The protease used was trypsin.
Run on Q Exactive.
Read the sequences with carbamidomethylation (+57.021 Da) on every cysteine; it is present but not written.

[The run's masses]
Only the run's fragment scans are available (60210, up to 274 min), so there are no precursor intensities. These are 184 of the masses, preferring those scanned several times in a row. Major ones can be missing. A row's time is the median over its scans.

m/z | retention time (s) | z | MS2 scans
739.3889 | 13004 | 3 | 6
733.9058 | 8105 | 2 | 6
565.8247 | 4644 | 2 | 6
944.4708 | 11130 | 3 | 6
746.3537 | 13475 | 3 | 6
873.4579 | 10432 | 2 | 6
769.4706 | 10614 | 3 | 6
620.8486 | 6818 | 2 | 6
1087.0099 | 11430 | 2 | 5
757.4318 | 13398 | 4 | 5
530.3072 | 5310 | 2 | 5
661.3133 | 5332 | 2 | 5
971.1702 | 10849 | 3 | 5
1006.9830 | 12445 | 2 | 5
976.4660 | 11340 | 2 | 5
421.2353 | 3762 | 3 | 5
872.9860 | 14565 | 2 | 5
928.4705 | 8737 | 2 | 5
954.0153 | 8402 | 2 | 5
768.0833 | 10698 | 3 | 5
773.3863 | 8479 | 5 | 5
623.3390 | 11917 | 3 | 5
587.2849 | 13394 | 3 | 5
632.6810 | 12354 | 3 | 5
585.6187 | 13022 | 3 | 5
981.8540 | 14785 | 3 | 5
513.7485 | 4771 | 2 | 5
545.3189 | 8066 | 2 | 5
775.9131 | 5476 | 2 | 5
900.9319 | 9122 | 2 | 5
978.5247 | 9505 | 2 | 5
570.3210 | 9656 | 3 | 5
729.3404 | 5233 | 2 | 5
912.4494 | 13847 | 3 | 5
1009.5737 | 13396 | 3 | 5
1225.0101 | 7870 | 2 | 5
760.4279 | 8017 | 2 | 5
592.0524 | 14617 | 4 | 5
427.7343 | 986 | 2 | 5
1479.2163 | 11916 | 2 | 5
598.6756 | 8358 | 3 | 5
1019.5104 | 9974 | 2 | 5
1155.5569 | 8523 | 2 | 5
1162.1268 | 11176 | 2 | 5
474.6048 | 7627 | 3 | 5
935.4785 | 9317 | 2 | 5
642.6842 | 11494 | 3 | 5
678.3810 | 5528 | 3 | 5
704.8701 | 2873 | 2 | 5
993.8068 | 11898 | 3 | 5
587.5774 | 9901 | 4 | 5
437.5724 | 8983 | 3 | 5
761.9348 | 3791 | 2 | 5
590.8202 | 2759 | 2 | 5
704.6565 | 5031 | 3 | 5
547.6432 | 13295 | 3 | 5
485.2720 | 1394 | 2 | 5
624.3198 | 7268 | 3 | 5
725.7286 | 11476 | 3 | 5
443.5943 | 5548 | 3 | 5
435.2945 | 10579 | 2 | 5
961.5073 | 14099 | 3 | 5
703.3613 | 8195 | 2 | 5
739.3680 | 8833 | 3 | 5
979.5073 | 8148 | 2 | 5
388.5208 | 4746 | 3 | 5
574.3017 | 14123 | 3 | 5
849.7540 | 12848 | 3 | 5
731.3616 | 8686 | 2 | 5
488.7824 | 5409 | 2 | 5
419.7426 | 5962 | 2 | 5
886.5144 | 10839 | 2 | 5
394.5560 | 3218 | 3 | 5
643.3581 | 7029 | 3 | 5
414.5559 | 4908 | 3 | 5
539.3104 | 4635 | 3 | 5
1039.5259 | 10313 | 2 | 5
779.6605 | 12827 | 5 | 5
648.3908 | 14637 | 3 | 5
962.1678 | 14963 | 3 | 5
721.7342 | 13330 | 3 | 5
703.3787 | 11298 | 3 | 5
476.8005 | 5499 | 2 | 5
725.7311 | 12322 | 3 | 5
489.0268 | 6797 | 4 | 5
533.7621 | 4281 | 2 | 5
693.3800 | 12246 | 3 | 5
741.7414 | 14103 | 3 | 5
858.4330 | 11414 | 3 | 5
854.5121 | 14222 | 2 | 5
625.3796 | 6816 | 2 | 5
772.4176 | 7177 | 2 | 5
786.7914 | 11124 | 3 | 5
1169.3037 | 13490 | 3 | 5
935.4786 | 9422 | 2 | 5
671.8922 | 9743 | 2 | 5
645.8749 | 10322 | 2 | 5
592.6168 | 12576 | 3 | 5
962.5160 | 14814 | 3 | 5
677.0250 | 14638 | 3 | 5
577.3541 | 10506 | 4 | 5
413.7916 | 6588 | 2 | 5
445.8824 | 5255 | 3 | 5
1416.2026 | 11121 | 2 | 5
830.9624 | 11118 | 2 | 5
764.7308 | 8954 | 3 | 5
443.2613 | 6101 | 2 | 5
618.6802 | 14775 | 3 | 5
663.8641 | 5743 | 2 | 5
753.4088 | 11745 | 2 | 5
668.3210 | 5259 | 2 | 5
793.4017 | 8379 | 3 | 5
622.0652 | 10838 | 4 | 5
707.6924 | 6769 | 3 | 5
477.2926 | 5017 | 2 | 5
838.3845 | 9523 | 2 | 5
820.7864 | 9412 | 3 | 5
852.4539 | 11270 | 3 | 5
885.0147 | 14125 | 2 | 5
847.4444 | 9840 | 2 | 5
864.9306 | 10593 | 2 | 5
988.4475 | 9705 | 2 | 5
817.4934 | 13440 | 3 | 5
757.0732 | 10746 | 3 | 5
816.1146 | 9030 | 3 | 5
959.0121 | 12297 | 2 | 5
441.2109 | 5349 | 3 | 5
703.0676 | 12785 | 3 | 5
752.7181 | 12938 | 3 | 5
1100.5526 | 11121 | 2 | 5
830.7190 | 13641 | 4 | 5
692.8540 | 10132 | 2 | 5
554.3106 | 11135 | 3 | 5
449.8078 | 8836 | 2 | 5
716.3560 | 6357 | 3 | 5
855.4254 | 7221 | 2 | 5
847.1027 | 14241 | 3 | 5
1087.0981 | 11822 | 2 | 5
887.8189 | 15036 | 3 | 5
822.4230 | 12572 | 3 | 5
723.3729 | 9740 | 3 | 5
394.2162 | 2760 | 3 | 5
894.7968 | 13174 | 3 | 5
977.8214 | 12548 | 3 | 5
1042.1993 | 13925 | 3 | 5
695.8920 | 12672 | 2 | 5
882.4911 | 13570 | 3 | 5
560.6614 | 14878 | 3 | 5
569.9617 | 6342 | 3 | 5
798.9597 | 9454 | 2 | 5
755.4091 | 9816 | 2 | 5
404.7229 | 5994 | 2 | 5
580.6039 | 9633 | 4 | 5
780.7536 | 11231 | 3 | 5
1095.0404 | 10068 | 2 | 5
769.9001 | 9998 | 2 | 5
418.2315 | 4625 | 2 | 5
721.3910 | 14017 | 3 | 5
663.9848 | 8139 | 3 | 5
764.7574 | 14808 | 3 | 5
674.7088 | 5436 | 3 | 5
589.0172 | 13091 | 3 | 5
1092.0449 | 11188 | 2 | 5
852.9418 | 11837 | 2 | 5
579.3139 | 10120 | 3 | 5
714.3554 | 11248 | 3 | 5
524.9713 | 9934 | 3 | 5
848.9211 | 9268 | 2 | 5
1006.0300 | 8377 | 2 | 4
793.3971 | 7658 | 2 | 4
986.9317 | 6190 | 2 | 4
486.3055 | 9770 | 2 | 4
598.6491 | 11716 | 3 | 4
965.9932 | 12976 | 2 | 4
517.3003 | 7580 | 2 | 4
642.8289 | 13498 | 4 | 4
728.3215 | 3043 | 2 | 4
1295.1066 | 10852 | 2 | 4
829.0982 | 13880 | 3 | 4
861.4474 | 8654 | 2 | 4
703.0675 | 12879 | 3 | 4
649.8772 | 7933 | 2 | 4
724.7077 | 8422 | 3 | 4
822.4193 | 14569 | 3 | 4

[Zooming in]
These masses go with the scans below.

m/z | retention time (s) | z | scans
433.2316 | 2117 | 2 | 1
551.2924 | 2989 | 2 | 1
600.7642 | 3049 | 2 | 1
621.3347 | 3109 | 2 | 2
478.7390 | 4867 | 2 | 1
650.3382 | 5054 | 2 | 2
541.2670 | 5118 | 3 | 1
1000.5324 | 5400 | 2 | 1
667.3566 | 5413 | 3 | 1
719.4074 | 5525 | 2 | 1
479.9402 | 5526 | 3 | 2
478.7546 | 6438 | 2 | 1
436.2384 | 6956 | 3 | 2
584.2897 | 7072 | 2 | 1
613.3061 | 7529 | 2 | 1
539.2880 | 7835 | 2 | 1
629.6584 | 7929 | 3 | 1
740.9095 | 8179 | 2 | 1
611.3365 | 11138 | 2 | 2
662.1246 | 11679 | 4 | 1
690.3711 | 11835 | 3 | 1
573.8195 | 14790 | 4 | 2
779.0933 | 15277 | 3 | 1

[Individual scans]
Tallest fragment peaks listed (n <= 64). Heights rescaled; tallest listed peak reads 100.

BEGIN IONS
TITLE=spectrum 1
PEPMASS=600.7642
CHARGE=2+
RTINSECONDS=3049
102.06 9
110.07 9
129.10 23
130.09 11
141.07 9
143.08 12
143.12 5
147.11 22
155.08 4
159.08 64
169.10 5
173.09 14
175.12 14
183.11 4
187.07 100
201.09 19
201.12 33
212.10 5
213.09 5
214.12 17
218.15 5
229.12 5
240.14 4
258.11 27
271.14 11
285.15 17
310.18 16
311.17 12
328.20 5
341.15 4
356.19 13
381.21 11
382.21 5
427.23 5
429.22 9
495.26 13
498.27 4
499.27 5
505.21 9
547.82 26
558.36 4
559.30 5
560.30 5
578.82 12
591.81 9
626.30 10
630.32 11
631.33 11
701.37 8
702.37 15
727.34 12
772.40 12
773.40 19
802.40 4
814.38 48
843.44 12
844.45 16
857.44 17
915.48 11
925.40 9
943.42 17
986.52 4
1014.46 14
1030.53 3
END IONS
Sequence: DAAESTMNAYK - high, 99%
Labelled peaks: 102.06 -> Imm-E, 129.10 -> y1-H2O, 130.09 -> y1-NH3, 143.08 -> internal-AA, 147.11 -> y1, 159.08 -> a2, 173.09 -> internal-AE-CO, 187.07 -> b2, 201.09 -> internal-AE, 258.11 -> b3, 310.18 -> y2, 381.21 -> y3, 495.26 -> y4, 626.30 -> y5, 727.34 -> y6, 814.38 -> y7, 943.42 -> y8, 1014.46 -> y9

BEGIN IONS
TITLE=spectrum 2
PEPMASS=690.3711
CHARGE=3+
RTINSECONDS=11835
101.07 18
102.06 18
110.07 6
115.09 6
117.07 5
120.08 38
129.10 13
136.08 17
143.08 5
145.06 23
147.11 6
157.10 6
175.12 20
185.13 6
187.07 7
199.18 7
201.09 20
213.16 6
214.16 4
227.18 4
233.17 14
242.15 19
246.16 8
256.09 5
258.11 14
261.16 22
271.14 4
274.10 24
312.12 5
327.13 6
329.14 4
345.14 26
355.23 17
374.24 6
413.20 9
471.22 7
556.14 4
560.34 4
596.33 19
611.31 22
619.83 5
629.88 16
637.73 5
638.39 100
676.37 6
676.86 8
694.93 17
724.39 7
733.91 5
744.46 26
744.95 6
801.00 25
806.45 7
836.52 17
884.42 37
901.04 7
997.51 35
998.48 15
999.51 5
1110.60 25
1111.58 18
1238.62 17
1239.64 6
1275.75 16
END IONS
Sequence: SGEALFLLQLICQHNVAR - high, 99%
Labelled peaks: 101.07 -> Imm-Q, 102.06 -> Imm-E, 110.07 -> Imm-H, 117.07 -> a2, 120.08 -> Imm-F, 145.06 -> b2, 175.12 -> y1, 246.16 -> y2, 256.09 -> b3-H2O, 258.11 -> internal-GEA, 274.10 -> b3, 327.13 -> b4-H2O, 345.14 -> b4, 355.23 -> internal-LLQ, 374.24 -> internal-LFL, 596.33 -> y5, 611.31 -> y10-NH3^2+, 619.83 -> y10^2+, 676.37 -> y11^2+, 676.86 -> y11^2+ 13C, 724.39 -> y6, 806.45 -> y13^2+, 884.42 -> y7, 997.51 -> y8, 1110.60 -> y9

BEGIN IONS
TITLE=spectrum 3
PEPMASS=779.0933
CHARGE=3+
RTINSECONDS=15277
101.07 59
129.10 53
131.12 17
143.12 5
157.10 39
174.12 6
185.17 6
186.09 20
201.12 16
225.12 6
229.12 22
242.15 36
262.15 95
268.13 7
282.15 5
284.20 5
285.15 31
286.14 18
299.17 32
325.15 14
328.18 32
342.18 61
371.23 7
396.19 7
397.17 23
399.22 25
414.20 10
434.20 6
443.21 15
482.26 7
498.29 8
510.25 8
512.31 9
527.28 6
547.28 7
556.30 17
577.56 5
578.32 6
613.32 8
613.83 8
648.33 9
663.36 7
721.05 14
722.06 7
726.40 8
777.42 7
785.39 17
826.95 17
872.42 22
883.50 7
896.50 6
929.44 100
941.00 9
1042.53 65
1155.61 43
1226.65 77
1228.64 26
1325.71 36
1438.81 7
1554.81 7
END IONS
Sequence: (carb)-LQGLDIVDLVALLGSHTIGDSR - fairly high, 85% / something else - very low, 15%
Labelled peaks: 101.07 -> Imm-Q, 129.10 -> a1, 157.10 -> b1, 186.09 -> internal-QG, 201.12 -> internal-LD-CO, 229.12 -> internal-LD, 262.15 -> y2, 268.13 -> b2-NH3, 284.20 -> internal-LVA, 285.15 -> b2, 286.14 -> internal-GLD, 299.17 -> internal-QGL, 325.15 -> b3-NH3, 328.18 -> internal-DIV, 342.18 -> b3, 371.23 -> internal-LLGS, 399.22 -> internal-GLDI, 414.20 -> internal-QGLD, 434.20 -> y4, 443.21 -> internal-DIVD, 547.28 -> y5, 578.32 -> y11^2+, 613.83 -> y12^2+, 648.33 -> y6, 663.36 -> y13^2+, 777.42 -> y15^2+, 785.39 -> y7, 826.95 -> y16^2+, 872.42 -> y8, 883.50 -> y17^2+, 929.44 -> y9, 941.00 -> y18^2+, 1042.53 -> y10, 1155.61 -> y11, 1226.65 -> y12, 1325.71 -> y13, 1438.81 -> y14

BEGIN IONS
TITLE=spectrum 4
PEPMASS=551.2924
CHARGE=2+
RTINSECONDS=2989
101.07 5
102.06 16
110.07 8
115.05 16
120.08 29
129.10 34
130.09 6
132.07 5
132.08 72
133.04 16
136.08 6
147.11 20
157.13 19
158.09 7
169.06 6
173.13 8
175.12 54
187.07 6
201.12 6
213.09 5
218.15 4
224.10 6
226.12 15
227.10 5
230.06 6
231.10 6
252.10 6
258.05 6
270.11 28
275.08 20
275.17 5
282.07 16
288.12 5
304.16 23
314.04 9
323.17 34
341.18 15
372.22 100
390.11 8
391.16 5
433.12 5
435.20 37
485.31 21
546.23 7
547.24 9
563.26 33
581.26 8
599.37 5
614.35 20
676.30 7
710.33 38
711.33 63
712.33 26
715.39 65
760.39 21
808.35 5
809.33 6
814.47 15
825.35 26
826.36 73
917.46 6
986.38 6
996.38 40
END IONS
Sequence: EGTVTELPGAK - high, 99%
Labelled peaks: 102.06 -> a1, 129.10 -> y1-H2O, 130.09 -> y1-NH3, 147.11 -> y1, 169.06 -> b2-H2O, 187.07 -> b2, 201.12 -> y2-NH3, 218.15 -> y2, 226.12 -> internal-PGA, 270.11 -> b3-H2O, 275.17 -> y3, 288.12 -> b3, 372.22 -> y4, 485.31 -> y5, 614.35 -> y6, 715.39 -> y7, 814.47 -> y8
Probable co-eluting peptide: NCDFQMER, 2+, precursor 550.22. Ions: 175.12 -> y1, 275.08 -> b2, 304.16 -> y2, 390.11 -> b3, 435.20 -> y3, 563.26 -> y4, 710.33 -> y5, 825.35 -> y6

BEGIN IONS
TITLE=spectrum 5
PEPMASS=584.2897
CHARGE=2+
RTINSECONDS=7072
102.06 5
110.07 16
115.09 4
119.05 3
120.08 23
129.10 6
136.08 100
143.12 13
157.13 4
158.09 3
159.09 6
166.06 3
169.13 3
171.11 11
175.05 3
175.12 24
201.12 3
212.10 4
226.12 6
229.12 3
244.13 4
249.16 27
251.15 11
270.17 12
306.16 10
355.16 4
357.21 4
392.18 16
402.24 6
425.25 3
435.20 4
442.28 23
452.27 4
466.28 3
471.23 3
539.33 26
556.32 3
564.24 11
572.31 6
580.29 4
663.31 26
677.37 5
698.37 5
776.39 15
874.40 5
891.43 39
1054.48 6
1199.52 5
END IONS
Sequence: LYDIVEEMR - high, 99%
Labelled peaks: 102.06 -> Imm-E, 136.08 -> Imm-Y, 158.09 -> y1-NH3, 175.12 -> y1, 201.12 -> internal-DI-CO, 229.12 -> internal-DI, 249.16 -> a2, 306.16 -> y2, 392.18 -> b3, 435.20 -> y3, 564.24 -> y4, 663.31 -> y5, 776.39 -> y6, 874.40 -> y7-NH3, 891.43 -> y7, 1054.48 -> y8

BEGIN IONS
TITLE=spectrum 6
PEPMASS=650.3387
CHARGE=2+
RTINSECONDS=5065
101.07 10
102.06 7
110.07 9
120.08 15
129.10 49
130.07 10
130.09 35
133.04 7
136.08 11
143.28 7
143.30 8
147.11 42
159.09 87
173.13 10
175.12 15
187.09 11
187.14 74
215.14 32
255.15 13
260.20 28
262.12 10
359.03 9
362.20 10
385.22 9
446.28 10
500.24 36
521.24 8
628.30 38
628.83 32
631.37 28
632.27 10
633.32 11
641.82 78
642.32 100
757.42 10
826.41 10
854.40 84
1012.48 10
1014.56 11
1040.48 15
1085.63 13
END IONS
Sequence: RLDDQPEWLK - high, 99%
Labelled peaks: 101.07 -> Imm-Q, 102.06 -> Imm-E, 129.10 -> y1-H2O, 130.09 -> y1-NH3, 147.11 -> y1, 159.09 -> Imm-W, 260.20 -> y2, 385.22 -> b3, 446.28 -> y3, 500.24 -> b4, 628.30 -> b5, 641.82 -> prec-NH3^2+, 642.32 -> prec-NH3^2+ 13C, 826.41 -> a7, 854.40 -> b7, 1012.48 -> y8-H2O, 1040.48 -> b8

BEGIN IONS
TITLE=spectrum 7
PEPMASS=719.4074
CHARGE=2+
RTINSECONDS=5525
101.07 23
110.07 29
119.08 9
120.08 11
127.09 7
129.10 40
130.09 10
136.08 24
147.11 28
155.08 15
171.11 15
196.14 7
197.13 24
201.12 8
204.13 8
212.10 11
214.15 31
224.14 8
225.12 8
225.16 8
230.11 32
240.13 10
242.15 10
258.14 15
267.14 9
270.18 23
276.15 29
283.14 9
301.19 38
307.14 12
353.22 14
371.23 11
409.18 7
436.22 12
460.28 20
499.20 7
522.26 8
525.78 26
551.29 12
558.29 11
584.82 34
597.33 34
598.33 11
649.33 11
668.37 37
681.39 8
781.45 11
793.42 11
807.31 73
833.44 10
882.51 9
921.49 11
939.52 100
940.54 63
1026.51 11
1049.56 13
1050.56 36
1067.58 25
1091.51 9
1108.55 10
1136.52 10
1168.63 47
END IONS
Sequence: LGVTQGTIAHALEK - high, 99%
Labelled peaks: 101.07 -> Imm-Q, 110.07 -> Imm-H, 129.10 -> y1-H2O, 130.09 -> y1-NH3, 147.11 -> y1, 171.11 -> b2, 201.12 -> internal-VT, 212.10 -> internal-TQ-H2O, 230.11 -> internal-TQ, 258.14 -> y2-H2O, 270.18 -> b3, 276.15 -> y2, 353.22 -> b4-H2O, 371.23 -> b4, 460.28 -> y4, 525.78 -> y10-NH3^2+, 584.82 -> y11^2+, 597.33 -> y5, 668.37 -> y6, 781.45 -> y7, 882.51 -> y8, 939.52 -> y9, 1049.56 -> b11, 1050.56 -> y10-NH3, 1067.58 -> y10, 1168.63 -> y11

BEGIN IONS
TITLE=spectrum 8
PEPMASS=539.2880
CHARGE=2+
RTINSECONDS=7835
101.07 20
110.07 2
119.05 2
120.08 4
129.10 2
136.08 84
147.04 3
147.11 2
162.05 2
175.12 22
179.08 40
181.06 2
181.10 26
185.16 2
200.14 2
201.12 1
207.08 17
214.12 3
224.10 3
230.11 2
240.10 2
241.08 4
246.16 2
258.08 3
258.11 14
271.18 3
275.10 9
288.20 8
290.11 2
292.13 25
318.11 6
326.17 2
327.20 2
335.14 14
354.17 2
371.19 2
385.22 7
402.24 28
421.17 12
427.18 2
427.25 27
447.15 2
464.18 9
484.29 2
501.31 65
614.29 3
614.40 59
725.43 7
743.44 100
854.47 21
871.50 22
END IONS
Sequence: (carb)-YQEIVNIR - fairly high, 85% / something else - very low, 15%
Labelled peaks: 101.07 -> Imm-Q, 136.08 -> Imm-Y, 175.12 -> y1, 179.08 -> a1, 207.08 -> b1, 214.12 -> internal-VN, 230.11 -> internal-QE-CO, 240.10 -> internal-QE-H2O, 258.11 -> internal-QE, 271.18 -> y2-NH3, 288.20 -> y2, 318.11 -> b2-NH3, 327.20 -> internal-IVN, 335.14 -> b2, 371.19 -> internal-QEI, 385.22 -> y3-NH3, 402.24 -> y3, 427.25 -> y7-H2O^2+, 447.15 -> b3-NH3, 464.18 -> b3, 484.29 -> y4-NH3, 501.31 -> y4, 614.40 -> y5, 725.43 -> y6-H2O, 743.44 -> y6, 854.47 -> y7-NH3, 871.50 -> y7

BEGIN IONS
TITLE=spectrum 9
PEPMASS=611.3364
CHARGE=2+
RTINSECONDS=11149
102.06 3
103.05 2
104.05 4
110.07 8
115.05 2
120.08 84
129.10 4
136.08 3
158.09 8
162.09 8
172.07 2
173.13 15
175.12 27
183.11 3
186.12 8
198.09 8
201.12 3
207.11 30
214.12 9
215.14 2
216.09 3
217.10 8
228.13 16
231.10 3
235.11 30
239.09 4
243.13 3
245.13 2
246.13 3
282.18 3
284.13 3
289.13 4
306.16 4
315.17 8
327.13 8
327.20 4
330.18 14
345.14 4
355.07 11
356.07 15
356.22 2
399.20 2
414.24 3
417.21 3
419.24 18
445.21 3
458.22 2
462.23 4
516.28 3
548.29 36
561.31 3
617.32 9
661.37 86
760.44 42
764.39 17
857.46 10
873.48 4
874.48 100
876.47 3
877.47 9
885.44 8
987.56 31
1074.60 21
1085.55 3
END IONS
Sequence: FSINVLELMR - high, 99%
Labelled peaks: 102.06 -> Imm-E, 104.05 -> Imm-M, 120.08 -> Imm-F, 158.09 -> y1-NH3, 173.13 -> internal-SI-CO, 175.12 -> y1, 183.11 -> internal-SI-H2O, 186.12 -> internal-NV-CO, 201.12 -> internal-SI, 207.11 -> a2, 214.12 -> internal-NV, 215.14 -> internal-LE-CO, 217.10 -> b2-H2O, 228.13 -> internal-IN, 235.11 -> b2, 243.13 -> internal-LE, 245.13 -> internal-LM, 289.13 -> y2-NH3, 306.16 -> y2, 315.17 -> internal-SIN, 327.20 -> internal-INV, 330.18 -> b3-H2O, 356.22 -> internal-LEL, 414.24 -> internal-SINV, 419.24 -> y3, 445.21 -> b4-NH3, 462.23 -> b4, 548.29 -> y4, 561.31 -> b5, 661.37 -> y5, 760.44 -> y6, 857.46 -> y7-NH3, 874.48 -> y7, 987.56 -> y8, 1074.60 -> y9

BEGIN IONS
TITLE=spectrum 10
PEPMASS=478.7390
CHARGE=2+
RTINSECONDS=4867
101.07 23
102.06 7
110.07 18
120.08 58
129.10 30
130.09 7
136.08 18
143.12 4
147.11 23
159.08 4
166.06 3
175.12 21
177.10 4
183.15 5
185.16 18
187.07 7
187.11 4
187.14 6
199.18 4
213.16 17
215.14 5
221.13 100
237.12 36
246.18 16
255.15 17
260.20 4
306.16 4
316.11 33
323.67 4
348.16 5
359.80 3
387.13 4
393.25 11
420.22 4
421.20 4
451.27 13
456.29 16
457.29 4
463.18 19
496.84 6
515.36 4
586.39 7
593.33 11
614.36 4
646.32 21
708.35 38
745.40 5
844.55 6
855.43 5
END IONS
Sequence: TFDAEFVK - high, 99%
Labelled peaks: 102.06 -> Imm-E, 120.08 -> Imm-F, 129.10 -> y1-H2O, 130.09 -> y1-NH3, 147.11 -> y1, 221.13 -> a2, 246.18 -> y2, 316.11 -> internal-DAE, 348.16 -> internal-AEF, 393.25 -> y3, 463.18 -> internal-FDAE, 593.33 -> y5, 708.35 -> y6, 855.43 -> y7

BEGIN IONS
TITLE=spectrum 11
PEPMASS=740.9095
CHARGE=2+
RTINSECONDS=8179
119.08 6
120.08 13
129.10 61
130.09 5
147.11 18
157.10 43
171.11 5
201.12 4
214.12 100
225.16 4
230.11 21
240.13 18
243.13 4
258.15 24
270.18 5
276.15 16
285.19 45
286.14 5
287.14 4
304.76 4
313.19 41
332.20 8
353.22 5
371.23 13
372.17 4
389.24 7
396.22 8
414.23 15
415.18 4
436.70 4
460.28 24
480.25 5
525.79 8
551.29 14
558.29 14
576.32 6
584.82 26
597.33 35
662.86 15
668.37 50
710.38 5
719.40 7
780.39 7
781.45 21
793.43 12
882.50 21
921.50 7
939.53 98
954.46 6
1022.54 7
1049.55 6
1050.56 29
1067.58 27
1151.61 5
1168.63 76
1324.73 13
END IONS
Against scan 7, this peptide measures about 43.00 Da heavier. Shared peaks include scan 7's y5, y6, y7, y8, y9, y10, y11 and y11^2+. Moved by the same mass: scan 7's b2 to 214.12, b3 to 313.19, b4 to 414.23.
Sequence: (carb)-LGVTQGTIAHALEK - fairly high, 90%
Labelled peaks: 129.10 -> a1, 130.09 -> y1-NH3, 147.11 -> y1, 157.10 -> b1, 201.12 -> internal-VT, 214.12 -> b2, 230.11 -> internal-TQ, 243.13 -> internal-LE, 258.15 -> y2-H2O, 276.15 -> y2, 285.19 -> a3, 313.19 -> b3, 371.23 -> y3-H2O, 389.24 -> y3, 396.22 -> b4-H2O, 414.23 -> b4, 460.28 -> y4, 525.79 -> y10-NH3^2+, 584.82 -> y11^2+, 597.33 -> y5, 662.86 -> y13^2+, 668.37 -> y6, 781.45 -> y7, 882.50 -> y8, 939.53 -> y9, 1050.56 -> y10-NH3, 1067.58 -> y10, 1151.61 -> y11-NH3, 1168.63 -> y11, 1324.73 -> y13

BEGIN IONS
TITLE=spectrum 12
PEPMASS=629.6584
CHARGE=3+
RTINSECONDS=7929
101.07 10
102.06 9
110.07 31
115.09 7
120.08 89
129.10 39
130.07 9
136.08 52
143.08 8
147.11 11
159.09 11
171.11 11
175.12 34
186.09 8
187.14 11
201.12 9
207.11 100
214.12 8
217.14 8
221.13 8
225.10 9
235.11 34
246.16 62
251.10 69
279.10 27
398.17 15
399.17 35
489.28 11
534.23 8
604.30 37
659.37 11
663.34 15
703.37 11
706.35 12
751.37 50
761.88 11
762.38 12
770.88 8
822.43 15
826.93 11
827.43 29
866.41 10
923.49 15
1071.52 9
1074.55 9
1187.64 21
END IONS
Sequence: no reliable match

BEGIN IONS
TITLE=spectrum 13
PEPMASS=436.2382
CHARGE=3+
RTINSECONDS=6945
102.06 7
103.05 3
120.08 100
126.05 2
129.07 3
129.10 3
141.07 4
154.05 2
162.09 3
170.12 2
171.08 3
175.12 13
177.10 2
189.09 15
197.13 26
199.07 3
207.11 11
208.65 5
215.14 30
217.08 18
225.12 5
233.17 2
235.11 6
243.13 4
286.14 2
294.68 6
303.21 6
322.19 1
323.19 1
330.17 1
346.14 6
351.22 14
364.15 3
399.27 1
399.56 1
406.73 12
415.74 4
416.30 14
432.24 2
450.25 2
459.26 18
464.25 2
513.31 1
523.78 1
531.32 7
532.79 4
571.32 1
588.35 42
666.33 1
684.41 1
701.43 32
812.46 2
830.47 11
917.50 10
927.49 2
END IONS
Sequence: unassigned

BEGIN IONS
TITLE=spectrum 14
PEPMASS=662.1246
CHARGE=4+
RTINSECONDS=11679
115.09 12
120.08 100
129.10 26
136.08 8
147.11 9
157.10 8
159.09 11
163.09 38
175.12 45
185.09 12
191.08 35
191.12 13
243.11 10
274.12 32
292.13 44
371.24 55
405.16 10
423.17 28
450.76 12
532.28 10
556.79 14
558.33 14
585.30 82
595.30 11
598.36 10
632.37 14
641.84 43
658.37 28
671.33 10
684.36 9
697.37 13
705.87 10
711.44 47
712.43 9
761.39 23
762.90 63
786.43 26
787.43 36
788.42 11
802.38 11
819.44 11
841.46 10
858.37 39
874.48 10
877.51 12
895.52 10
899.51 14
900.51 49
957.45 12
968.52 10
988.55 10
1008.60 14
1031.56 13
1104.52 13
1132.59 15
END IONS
Sequence: KLQDLLPSIINQLGPDNLDNLRR - high, 99%
Labelled peaks: 175.12 -> y1, 450.76 -> y7^2+, 556.79 -> y9^2+, 585.30 -> y10^2+, 598.36 -> b5, 641.84 -> y11^2+, 697.37 -> y12-NH3^2+, 705.87 -> y12^2+, 711.44 -> b6, 762.90 -> y13^2+, 819.44 -> y14^2+, 877.51 -> b8-H2O, 895.52 -> b8, 900.51 -> y7, 1008.60 -> b9

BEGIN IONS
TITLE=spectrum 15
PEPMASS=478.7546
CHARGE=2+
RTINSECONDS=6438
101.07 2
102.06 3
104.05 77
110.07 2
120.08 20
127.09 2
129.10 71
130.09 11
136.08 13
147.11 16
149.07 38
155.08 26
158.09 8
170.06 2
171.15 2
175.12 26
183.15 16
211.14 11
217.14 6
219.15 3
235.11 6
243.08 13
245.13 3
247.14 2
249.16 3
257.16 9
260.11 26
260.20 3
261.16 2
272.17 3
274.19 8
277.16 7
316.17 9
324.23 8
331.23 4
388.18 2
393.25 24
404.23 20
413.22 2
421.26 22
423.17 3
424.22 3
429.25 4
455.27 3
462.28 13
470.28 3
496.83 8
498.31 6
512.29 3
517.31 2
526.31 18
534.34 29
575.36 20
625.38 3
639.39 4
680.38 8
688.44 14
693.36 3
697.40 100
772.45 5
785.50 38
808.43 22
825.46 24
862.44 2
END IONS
Sequence: MQYLFVR - high, 99%
Labelled peaks: 101.07 -> Imm-Q, 104.05 -> Imm-M, 120.08 -> Imm-F, 136.08 -> Imm-Y, 158.09 -> y1-NH3, 175.12 -> y1, 219.15 -> internal-FV-CO, 243.08 -> b2-NH3, 247.14 -> internal-FV, 249.16 -> internal-YL-CO, 257.16 -> y2-NH3, 260.11 -> b2, 261.16 -> internal-LF, 274.19 -> y2, 277.16 -> internal-YL, 404.23 -> y3-NH3, 421.26 -> y3, 423.17 -> b3, 424.22 -> internal-YLF, 517.31 -> y4-NH3, 534.34 -> y4, 680.38 -> y5-NH3, 697.40 -> y5, 808.43 -> y6-NH3, 825.46 -> y6

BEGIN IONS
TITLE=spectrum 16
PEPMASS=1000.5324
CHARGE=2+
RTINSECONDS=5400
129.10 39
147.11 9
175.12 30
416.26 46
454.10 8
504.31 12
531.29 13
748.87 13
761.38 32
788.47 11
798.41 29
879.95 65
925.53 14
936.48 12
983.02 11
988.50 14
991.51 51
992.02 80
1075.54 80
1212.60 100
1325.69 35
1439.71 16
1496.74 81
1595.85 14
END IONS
Sequence: KLYVGNLHSNITEDQLR - high, 99%
Labelled peaks: 175.12 -> y1, 416.26 -> y3, 504.31 -> b4, 531.29 -> y4, 748.87 -> y13^2+, 761.38 -> y6, 788.47 -> b7, 798.41 -> y14^2+, 879.95 -> y15^2+, 925.53 -> b8, 936.48 -> y16^2+, 988.50 -> y8, 991.51 -> prec-H2O^2+, 992.02 -> prec-NH3^2+, 1075.54 -> y9, 1212.60 -> y10, 1325.69 -> y11, 1439.71 -> y12, 1496.74 -> y13

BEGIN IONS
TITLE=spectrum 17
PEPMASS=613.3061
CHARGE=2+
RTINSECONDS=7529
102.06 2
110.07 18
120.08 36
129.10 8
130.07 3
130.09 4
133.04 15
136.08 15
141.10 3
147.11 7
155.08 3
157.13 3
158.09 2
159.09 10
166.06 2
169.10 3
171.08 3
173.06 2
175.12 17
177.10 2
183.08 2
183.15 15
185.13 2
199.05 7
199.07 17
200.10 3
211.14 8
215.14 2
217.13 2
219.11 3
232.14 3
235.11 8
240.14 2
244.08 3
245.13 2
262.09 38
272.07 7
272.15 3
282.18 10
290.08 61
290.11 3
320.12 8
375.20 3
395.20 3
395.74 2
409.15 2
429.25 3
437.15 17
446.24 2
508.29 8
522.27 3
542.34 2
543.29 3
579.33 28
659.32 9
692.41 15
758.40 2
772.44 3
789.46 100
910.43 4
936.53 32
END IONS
Sequence: CEFPIALYGR - high, 99%
Labelled peaks: 102.06 -> Imm-E, 120.08 -> Imm-F, 133.04 -> a1, 136.08 -> Imm-Y, 157.13 -> internal-IA-CO, 158.09 -> y1-NH3, 175.12 -> y1, 183.15 -> internal-PI-CO, 185.13 -> internal-IA, 211.14 -> internal-PI, 217.13 -> internal-FP-CO, 232.14 -> y2, 245.13 -> internal-FP, 262.09 -> a2, 272.07 -> b2-H2O, 282.18 -> internal-PIA, 290.08 -> b2, 395.20 -> y3, 409.15 -> a3, 429.25 -> internal-FPIA, 437.15 -> b3, 508.29 -> y4, 579.33 -> y5, 692.41 -> y6, 772.44 -> y7-NH3, 789.46 -> y7, 936.53 -> y8
Probable co-eluting peptide: DFGFVHFAER, 2+, precursor 612.79. Ions: 320.12 -> b3, 375.20 -> y3, 522.27 -> y4, 659.32 -> y5, 758.40 -> y6

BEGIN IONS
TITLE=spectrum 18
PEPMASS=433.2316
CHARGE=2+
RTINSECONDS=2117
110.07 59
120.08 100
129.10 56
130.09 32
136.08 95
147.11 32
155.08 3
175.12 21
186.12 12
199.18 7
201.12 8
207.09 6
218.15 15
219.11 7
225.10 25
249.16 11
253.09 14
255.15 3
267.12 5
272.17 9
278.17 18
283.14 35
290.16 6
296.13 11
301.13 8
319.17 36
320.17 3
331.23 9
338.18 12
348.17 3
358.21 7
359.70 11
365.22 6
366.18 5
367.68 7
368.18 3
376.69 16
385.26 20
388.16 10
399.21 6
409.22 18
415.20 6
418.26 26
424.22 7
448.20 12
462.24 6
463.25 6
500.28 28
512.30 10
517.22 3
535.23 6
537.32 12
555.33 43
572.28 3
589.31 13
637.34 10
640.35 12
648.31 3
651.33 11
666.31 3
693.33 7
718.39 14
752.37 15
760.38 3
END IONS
Sequence: FYHSLAK - high, 99%
Labelled peaks: 110.07 -> Imm-H, 120.08 -> Imm-F, 129.10 -> y1-H2O, 130.09 -> y1-NH3, 136.08 -> Imm-Y, 147.11 -> y1, 201.12 -> y2-NH3, 207.09 -> internal-HS-H2O, 218.15 -> y2, 225.10 -> internal-HS, 278.17 -> y5^2+, 283.14 -> a2, 301.13 -> internal-YH, 320.17 -> internal-HSL-H2O, 331.23 -> y3, 338.18 -> internal-HSL, 359.70 -> y6^2+, 388.16 -> internal-YHS, 409.22 -> internal-HSLA, 418.26 -> y4, 448.20 -> b3, 517.22 -> b4-H2O, 535.23 -> b4, 537.32 -> y5-H2O, 555.33 -> y5, 648.31 -> b5, 718.39 -> y6

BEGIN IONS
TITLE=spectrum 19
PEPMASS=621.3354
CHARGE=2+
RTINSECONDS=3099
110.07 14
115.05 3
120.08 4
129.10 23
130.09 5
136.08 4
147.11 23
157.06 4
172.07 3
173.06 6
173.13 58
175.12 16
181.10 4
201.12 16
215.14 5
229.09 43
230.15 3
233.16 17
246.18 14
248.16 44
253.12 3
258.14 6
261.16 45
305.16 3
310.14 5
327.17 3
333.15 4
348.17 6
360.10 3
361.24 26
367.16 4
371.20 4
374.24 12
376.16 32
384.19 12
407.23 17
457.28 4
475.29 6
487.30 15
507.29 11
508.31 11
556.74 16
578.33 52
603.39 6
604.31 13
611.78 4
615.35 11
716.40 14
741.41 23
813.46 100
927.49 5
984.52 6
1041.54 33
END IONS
Sequence: SLGGNPTQAQLR - high, 99%
Labelled peaks: 173.13 -> a2, 175.12 -> y1, 201.12 -> b2, 229.09 -> internal-GGN, 230.15 -> a3, 258.14 -> b3, 327.17 -> internal-PTQ, 407.23 -> y7^2+, 487.30 -> y4, 615.35 -> y5, 716.40 -> y6, 813.46 -> y7, 927.49 -> y8, 984.52 -> y9, 1041.54 -> y10

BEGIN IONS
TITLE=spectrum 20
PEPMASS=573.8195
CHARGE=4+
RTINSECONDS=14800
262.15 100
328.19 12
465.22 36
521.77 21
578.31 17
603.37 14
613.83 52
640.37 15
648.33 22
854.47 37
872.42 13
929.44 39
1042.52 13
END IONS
Compared with scan 3, the neutral mass is about 43.01 Da lighter. Recurring here: scan 3's y2, y6, y8, y9, y10, y11^2+ and y12^2+.
Sequence: LQGLDIVDLVALLGSHTIGDSR - fairly high, 90%
Labelled peaks: 262.15 -> y2, 328.19 -> internal-DIV, 465.22 -> y9^2+, 521.77 -> y10^2+, 578.31 -> y11^2+, 613.83 -> y12^2+, 640.37 -> b6, 648.33 -> y6, 854.47 -> b8, 872.42 -> y8, 929.44 -> y9, 1042.52 -> y10

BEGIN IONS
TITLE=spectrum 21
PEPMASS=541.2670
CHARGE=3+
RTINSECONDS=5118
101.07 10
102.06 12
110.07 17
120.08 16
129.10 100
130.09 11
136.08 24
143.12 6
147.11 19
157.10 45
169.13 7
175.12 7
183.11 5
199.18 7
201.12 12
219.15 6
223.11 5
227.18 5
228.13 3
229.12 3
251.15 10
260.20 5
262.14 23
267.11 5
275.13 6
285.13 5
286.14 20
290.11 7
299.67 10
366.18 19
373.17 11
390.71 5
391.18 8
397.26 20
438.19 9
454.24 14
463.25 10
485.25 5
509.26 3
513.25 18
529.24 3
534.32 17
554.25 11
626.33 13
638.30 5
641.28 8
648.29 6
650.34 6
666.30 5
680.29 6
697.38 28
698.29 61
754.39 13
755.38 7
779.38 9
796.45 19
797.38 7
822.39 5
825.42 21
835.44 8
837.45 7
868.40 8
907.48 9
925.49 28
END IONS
Sequence: VEHFIQAVGSYEDK - high, 99%
Labelled peaks: 101.07 -> Imm-Q, 102.06 -> Imm-E, 110.07 -> Imm-H, 120.08 -> Imm-F, 129.10 -> y1-H2O, 130.09 -> y1-NH3, 136.08 -> Imm-Y, 147.11 -> y1, 157.10 -> internal-VG, 201.12 -> a2, 228.13 -> internal-AVG, 229.12 -> b2, 262.14 -> y2, 267.11 -> internal-EH, 285.13 -> internal-HF, 366.18 -> b3, 373.17 -> y3-H2O, 391.18 -> y3, 454.24 -> b8-NH3^2+, 485.25 -> a4, 513.25 -> b4, 554.25 -> y4, 626.33 -> b5, 641.28 -> y5, 680.29 -> y6-H2O, 698.29 -> y6, 754.39 -> b6, 825.42 -> b7, 868.40 -> y8

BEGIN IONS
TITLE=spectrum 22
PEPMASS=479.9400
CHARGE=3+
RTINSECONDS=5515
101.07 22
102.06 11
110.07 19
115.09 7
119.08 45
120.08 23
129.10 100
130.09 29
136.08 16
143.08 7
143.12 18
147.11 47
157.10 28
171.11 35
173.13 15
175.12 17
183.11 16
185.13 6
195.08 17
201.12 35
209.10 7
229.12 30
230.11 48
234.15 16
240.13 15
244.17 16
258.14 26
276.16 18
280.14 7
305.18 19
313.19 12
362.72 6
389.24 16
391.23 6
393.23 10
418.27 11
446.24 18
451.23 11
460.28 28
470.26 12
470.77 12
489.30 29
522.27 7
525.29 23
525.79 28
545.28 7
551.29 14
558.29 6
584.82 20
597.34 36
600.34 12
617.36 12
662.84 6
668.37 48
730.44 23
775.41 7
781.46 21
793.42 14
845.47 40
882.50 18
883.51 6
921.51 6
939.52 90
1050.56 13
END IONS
Same neutral mass as scan 7, in a different charge state and at about the same time. The peaks in common include that scan's y2, y4, y5, y6, y7, y8, y9 and y11^2+.
Sequence: LGVTQGTIAHALEK - high, 99%
Labelled peaks: 101.07 -> Imm-Q, 102.06 -> Imm-E, 110.07 -> Imm-H, 129.10 -> y1-H2O, 130.09 -> y1-NH3, 143.12 -> a2, 147.11 -> y1, 157.10 -> internal-GV, 171.11 -> b2, 173.13 -> internal-VT-CO, 183.11 -> internal-VT-H2O, 185.13 -> internal-IA, 201.12 -> internal-VT, 209.10 -> internal-AH, 230.11 -> internal-TQ, 258.14 -> y2-H2O, 276.16 -> y2, 280.14 -> internal-AHA, 389.24 -> y3, 391.23 -> y7^2+, 393.23 -> internal-IAHA, 451.23 -> internal-HALE, 460.28 -> y4, 470.26 -> y9^2+, 470.77 -> y9^2+ 13C, 525.29 -> b11^2+, 525.79 -> y10-NH3^2+, 584.82 -> y11^2+, 597.34 -> y5, 668.37 -> y6, 781.46 -> y7, 882.50 -> y8, 921.51 -> y9-H2O, 939.52 -> y9, 1050.56 -> y10-NH3
Probable co-eluting peptide: IDLQALASK, 2+, precursor 479.78. Ions: 229.12 -> b2, 234.15 -> y2, 305.18 -> y3, 418.27 -> y4, 489.30 -> y5, 617.36 -> y6, 730.44 -> y7, 845.47 -> y8

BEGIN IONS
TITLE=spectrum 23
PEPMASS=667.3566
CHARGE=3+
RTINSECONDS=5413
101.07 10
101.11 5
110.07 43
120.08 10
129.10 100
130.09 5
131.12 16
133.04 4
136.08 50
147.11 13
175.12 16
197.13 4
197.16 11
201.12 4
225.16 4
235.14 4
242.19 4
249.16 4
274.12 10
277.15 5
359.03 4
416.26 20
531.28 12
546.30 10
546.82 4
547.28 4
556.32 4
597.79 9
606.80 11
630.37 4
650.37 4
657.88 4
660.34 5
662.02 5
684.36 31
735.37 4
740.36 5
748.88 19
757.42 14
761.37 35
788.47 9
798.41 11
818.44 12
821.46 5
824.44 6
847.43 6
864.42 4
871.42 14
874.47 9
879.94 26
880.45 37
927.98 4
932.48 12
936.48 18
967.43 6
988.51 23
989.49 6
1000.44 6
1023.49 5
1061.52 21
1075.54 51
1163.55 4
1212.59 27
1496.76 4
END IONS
The same neutral mass as scan 16, in a different charge state and at about the same time. The peaks in common include scan 16's y8, y9, y10, y13, y13^2+, y14^2+, y15^2+ and y16^2+.
Sequence: KLYVGNLHSNITEDQLR - high, 99%
Labelled peaks: 101.07 -> Imm-Q, 101.11 -> a1, 110.07 -> Imm-H, 136.08 -> Imm-Y, 175.12 -> y1, 225.16 -> b2-NH3, 242.19 -> b2, 249.16 -> internal-LY-CO, 277.15 -> internal-LY, 416.26 -> y3, 531.28 -> y4, 597.79 -> y10-H2O^2+, 606.80 -> y10^2+, 660.34 -> y5, 740.36 -> y13-NH3^2+, 748.88 -> y13^2+, 761.37 -> y6, 788.47 -> b7, 798.41 -> y14^2+, 871.42 -> y15-NH3^2+, 874.47 -> y7, 879.94 -> y15^2+, 927.98 -> y16-NH3^2+, 936.48 -> y16^2+, 988.51 -> y8, 1075.54 -> y9, 1212.59 -> y10, 1496.76 -> y13

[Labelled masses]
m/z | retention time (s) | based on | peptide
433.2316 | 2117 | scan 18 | FYHSLAK
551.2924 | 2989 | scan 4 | EGTVTELPGAK
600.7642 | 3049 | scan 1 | DAAESTMNAYK
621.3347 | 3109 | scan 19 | SLGGNPTQAQLR
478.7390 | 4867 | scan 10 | TFDAEFVK
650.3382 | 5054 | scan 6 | RLDDQPEWLK
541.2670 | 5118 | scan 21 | VEHFIQAVGSYEDK
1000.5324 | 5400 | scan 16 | KLYVGNLHSNITEDQLR
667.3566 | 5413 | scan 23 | KLYVGNLHSNITEDQLR
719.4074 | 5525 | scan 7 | LGVTQGTIAHALEK
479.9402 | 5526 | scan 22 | LGVTQGTIAHALEK
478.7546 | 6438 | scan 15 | MQYLFVR
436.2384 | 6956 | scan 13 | no label
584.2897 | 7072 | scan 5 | LYDIVEEMR
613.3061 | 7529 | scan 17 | CEFPIALYGR
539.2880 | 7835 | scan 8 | (carb)-YQEIVNIR
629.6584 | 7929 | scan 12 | no label
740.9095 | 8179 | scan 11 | (carb)-LGVTQGTIAHALEK
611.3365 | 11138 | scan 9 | FSINVLELMR
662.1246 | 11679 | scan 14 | KLQDLLPSIINQLGPDNLDNLRR
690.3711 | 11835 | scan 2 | SGEALFLLQLICQHNVAR
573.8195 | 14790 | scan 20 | LQGLDIVDLVALLGSHTIGDSR
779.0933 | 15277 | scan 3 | (carb)-LQGLDIVDLVALLGSHTIGDSR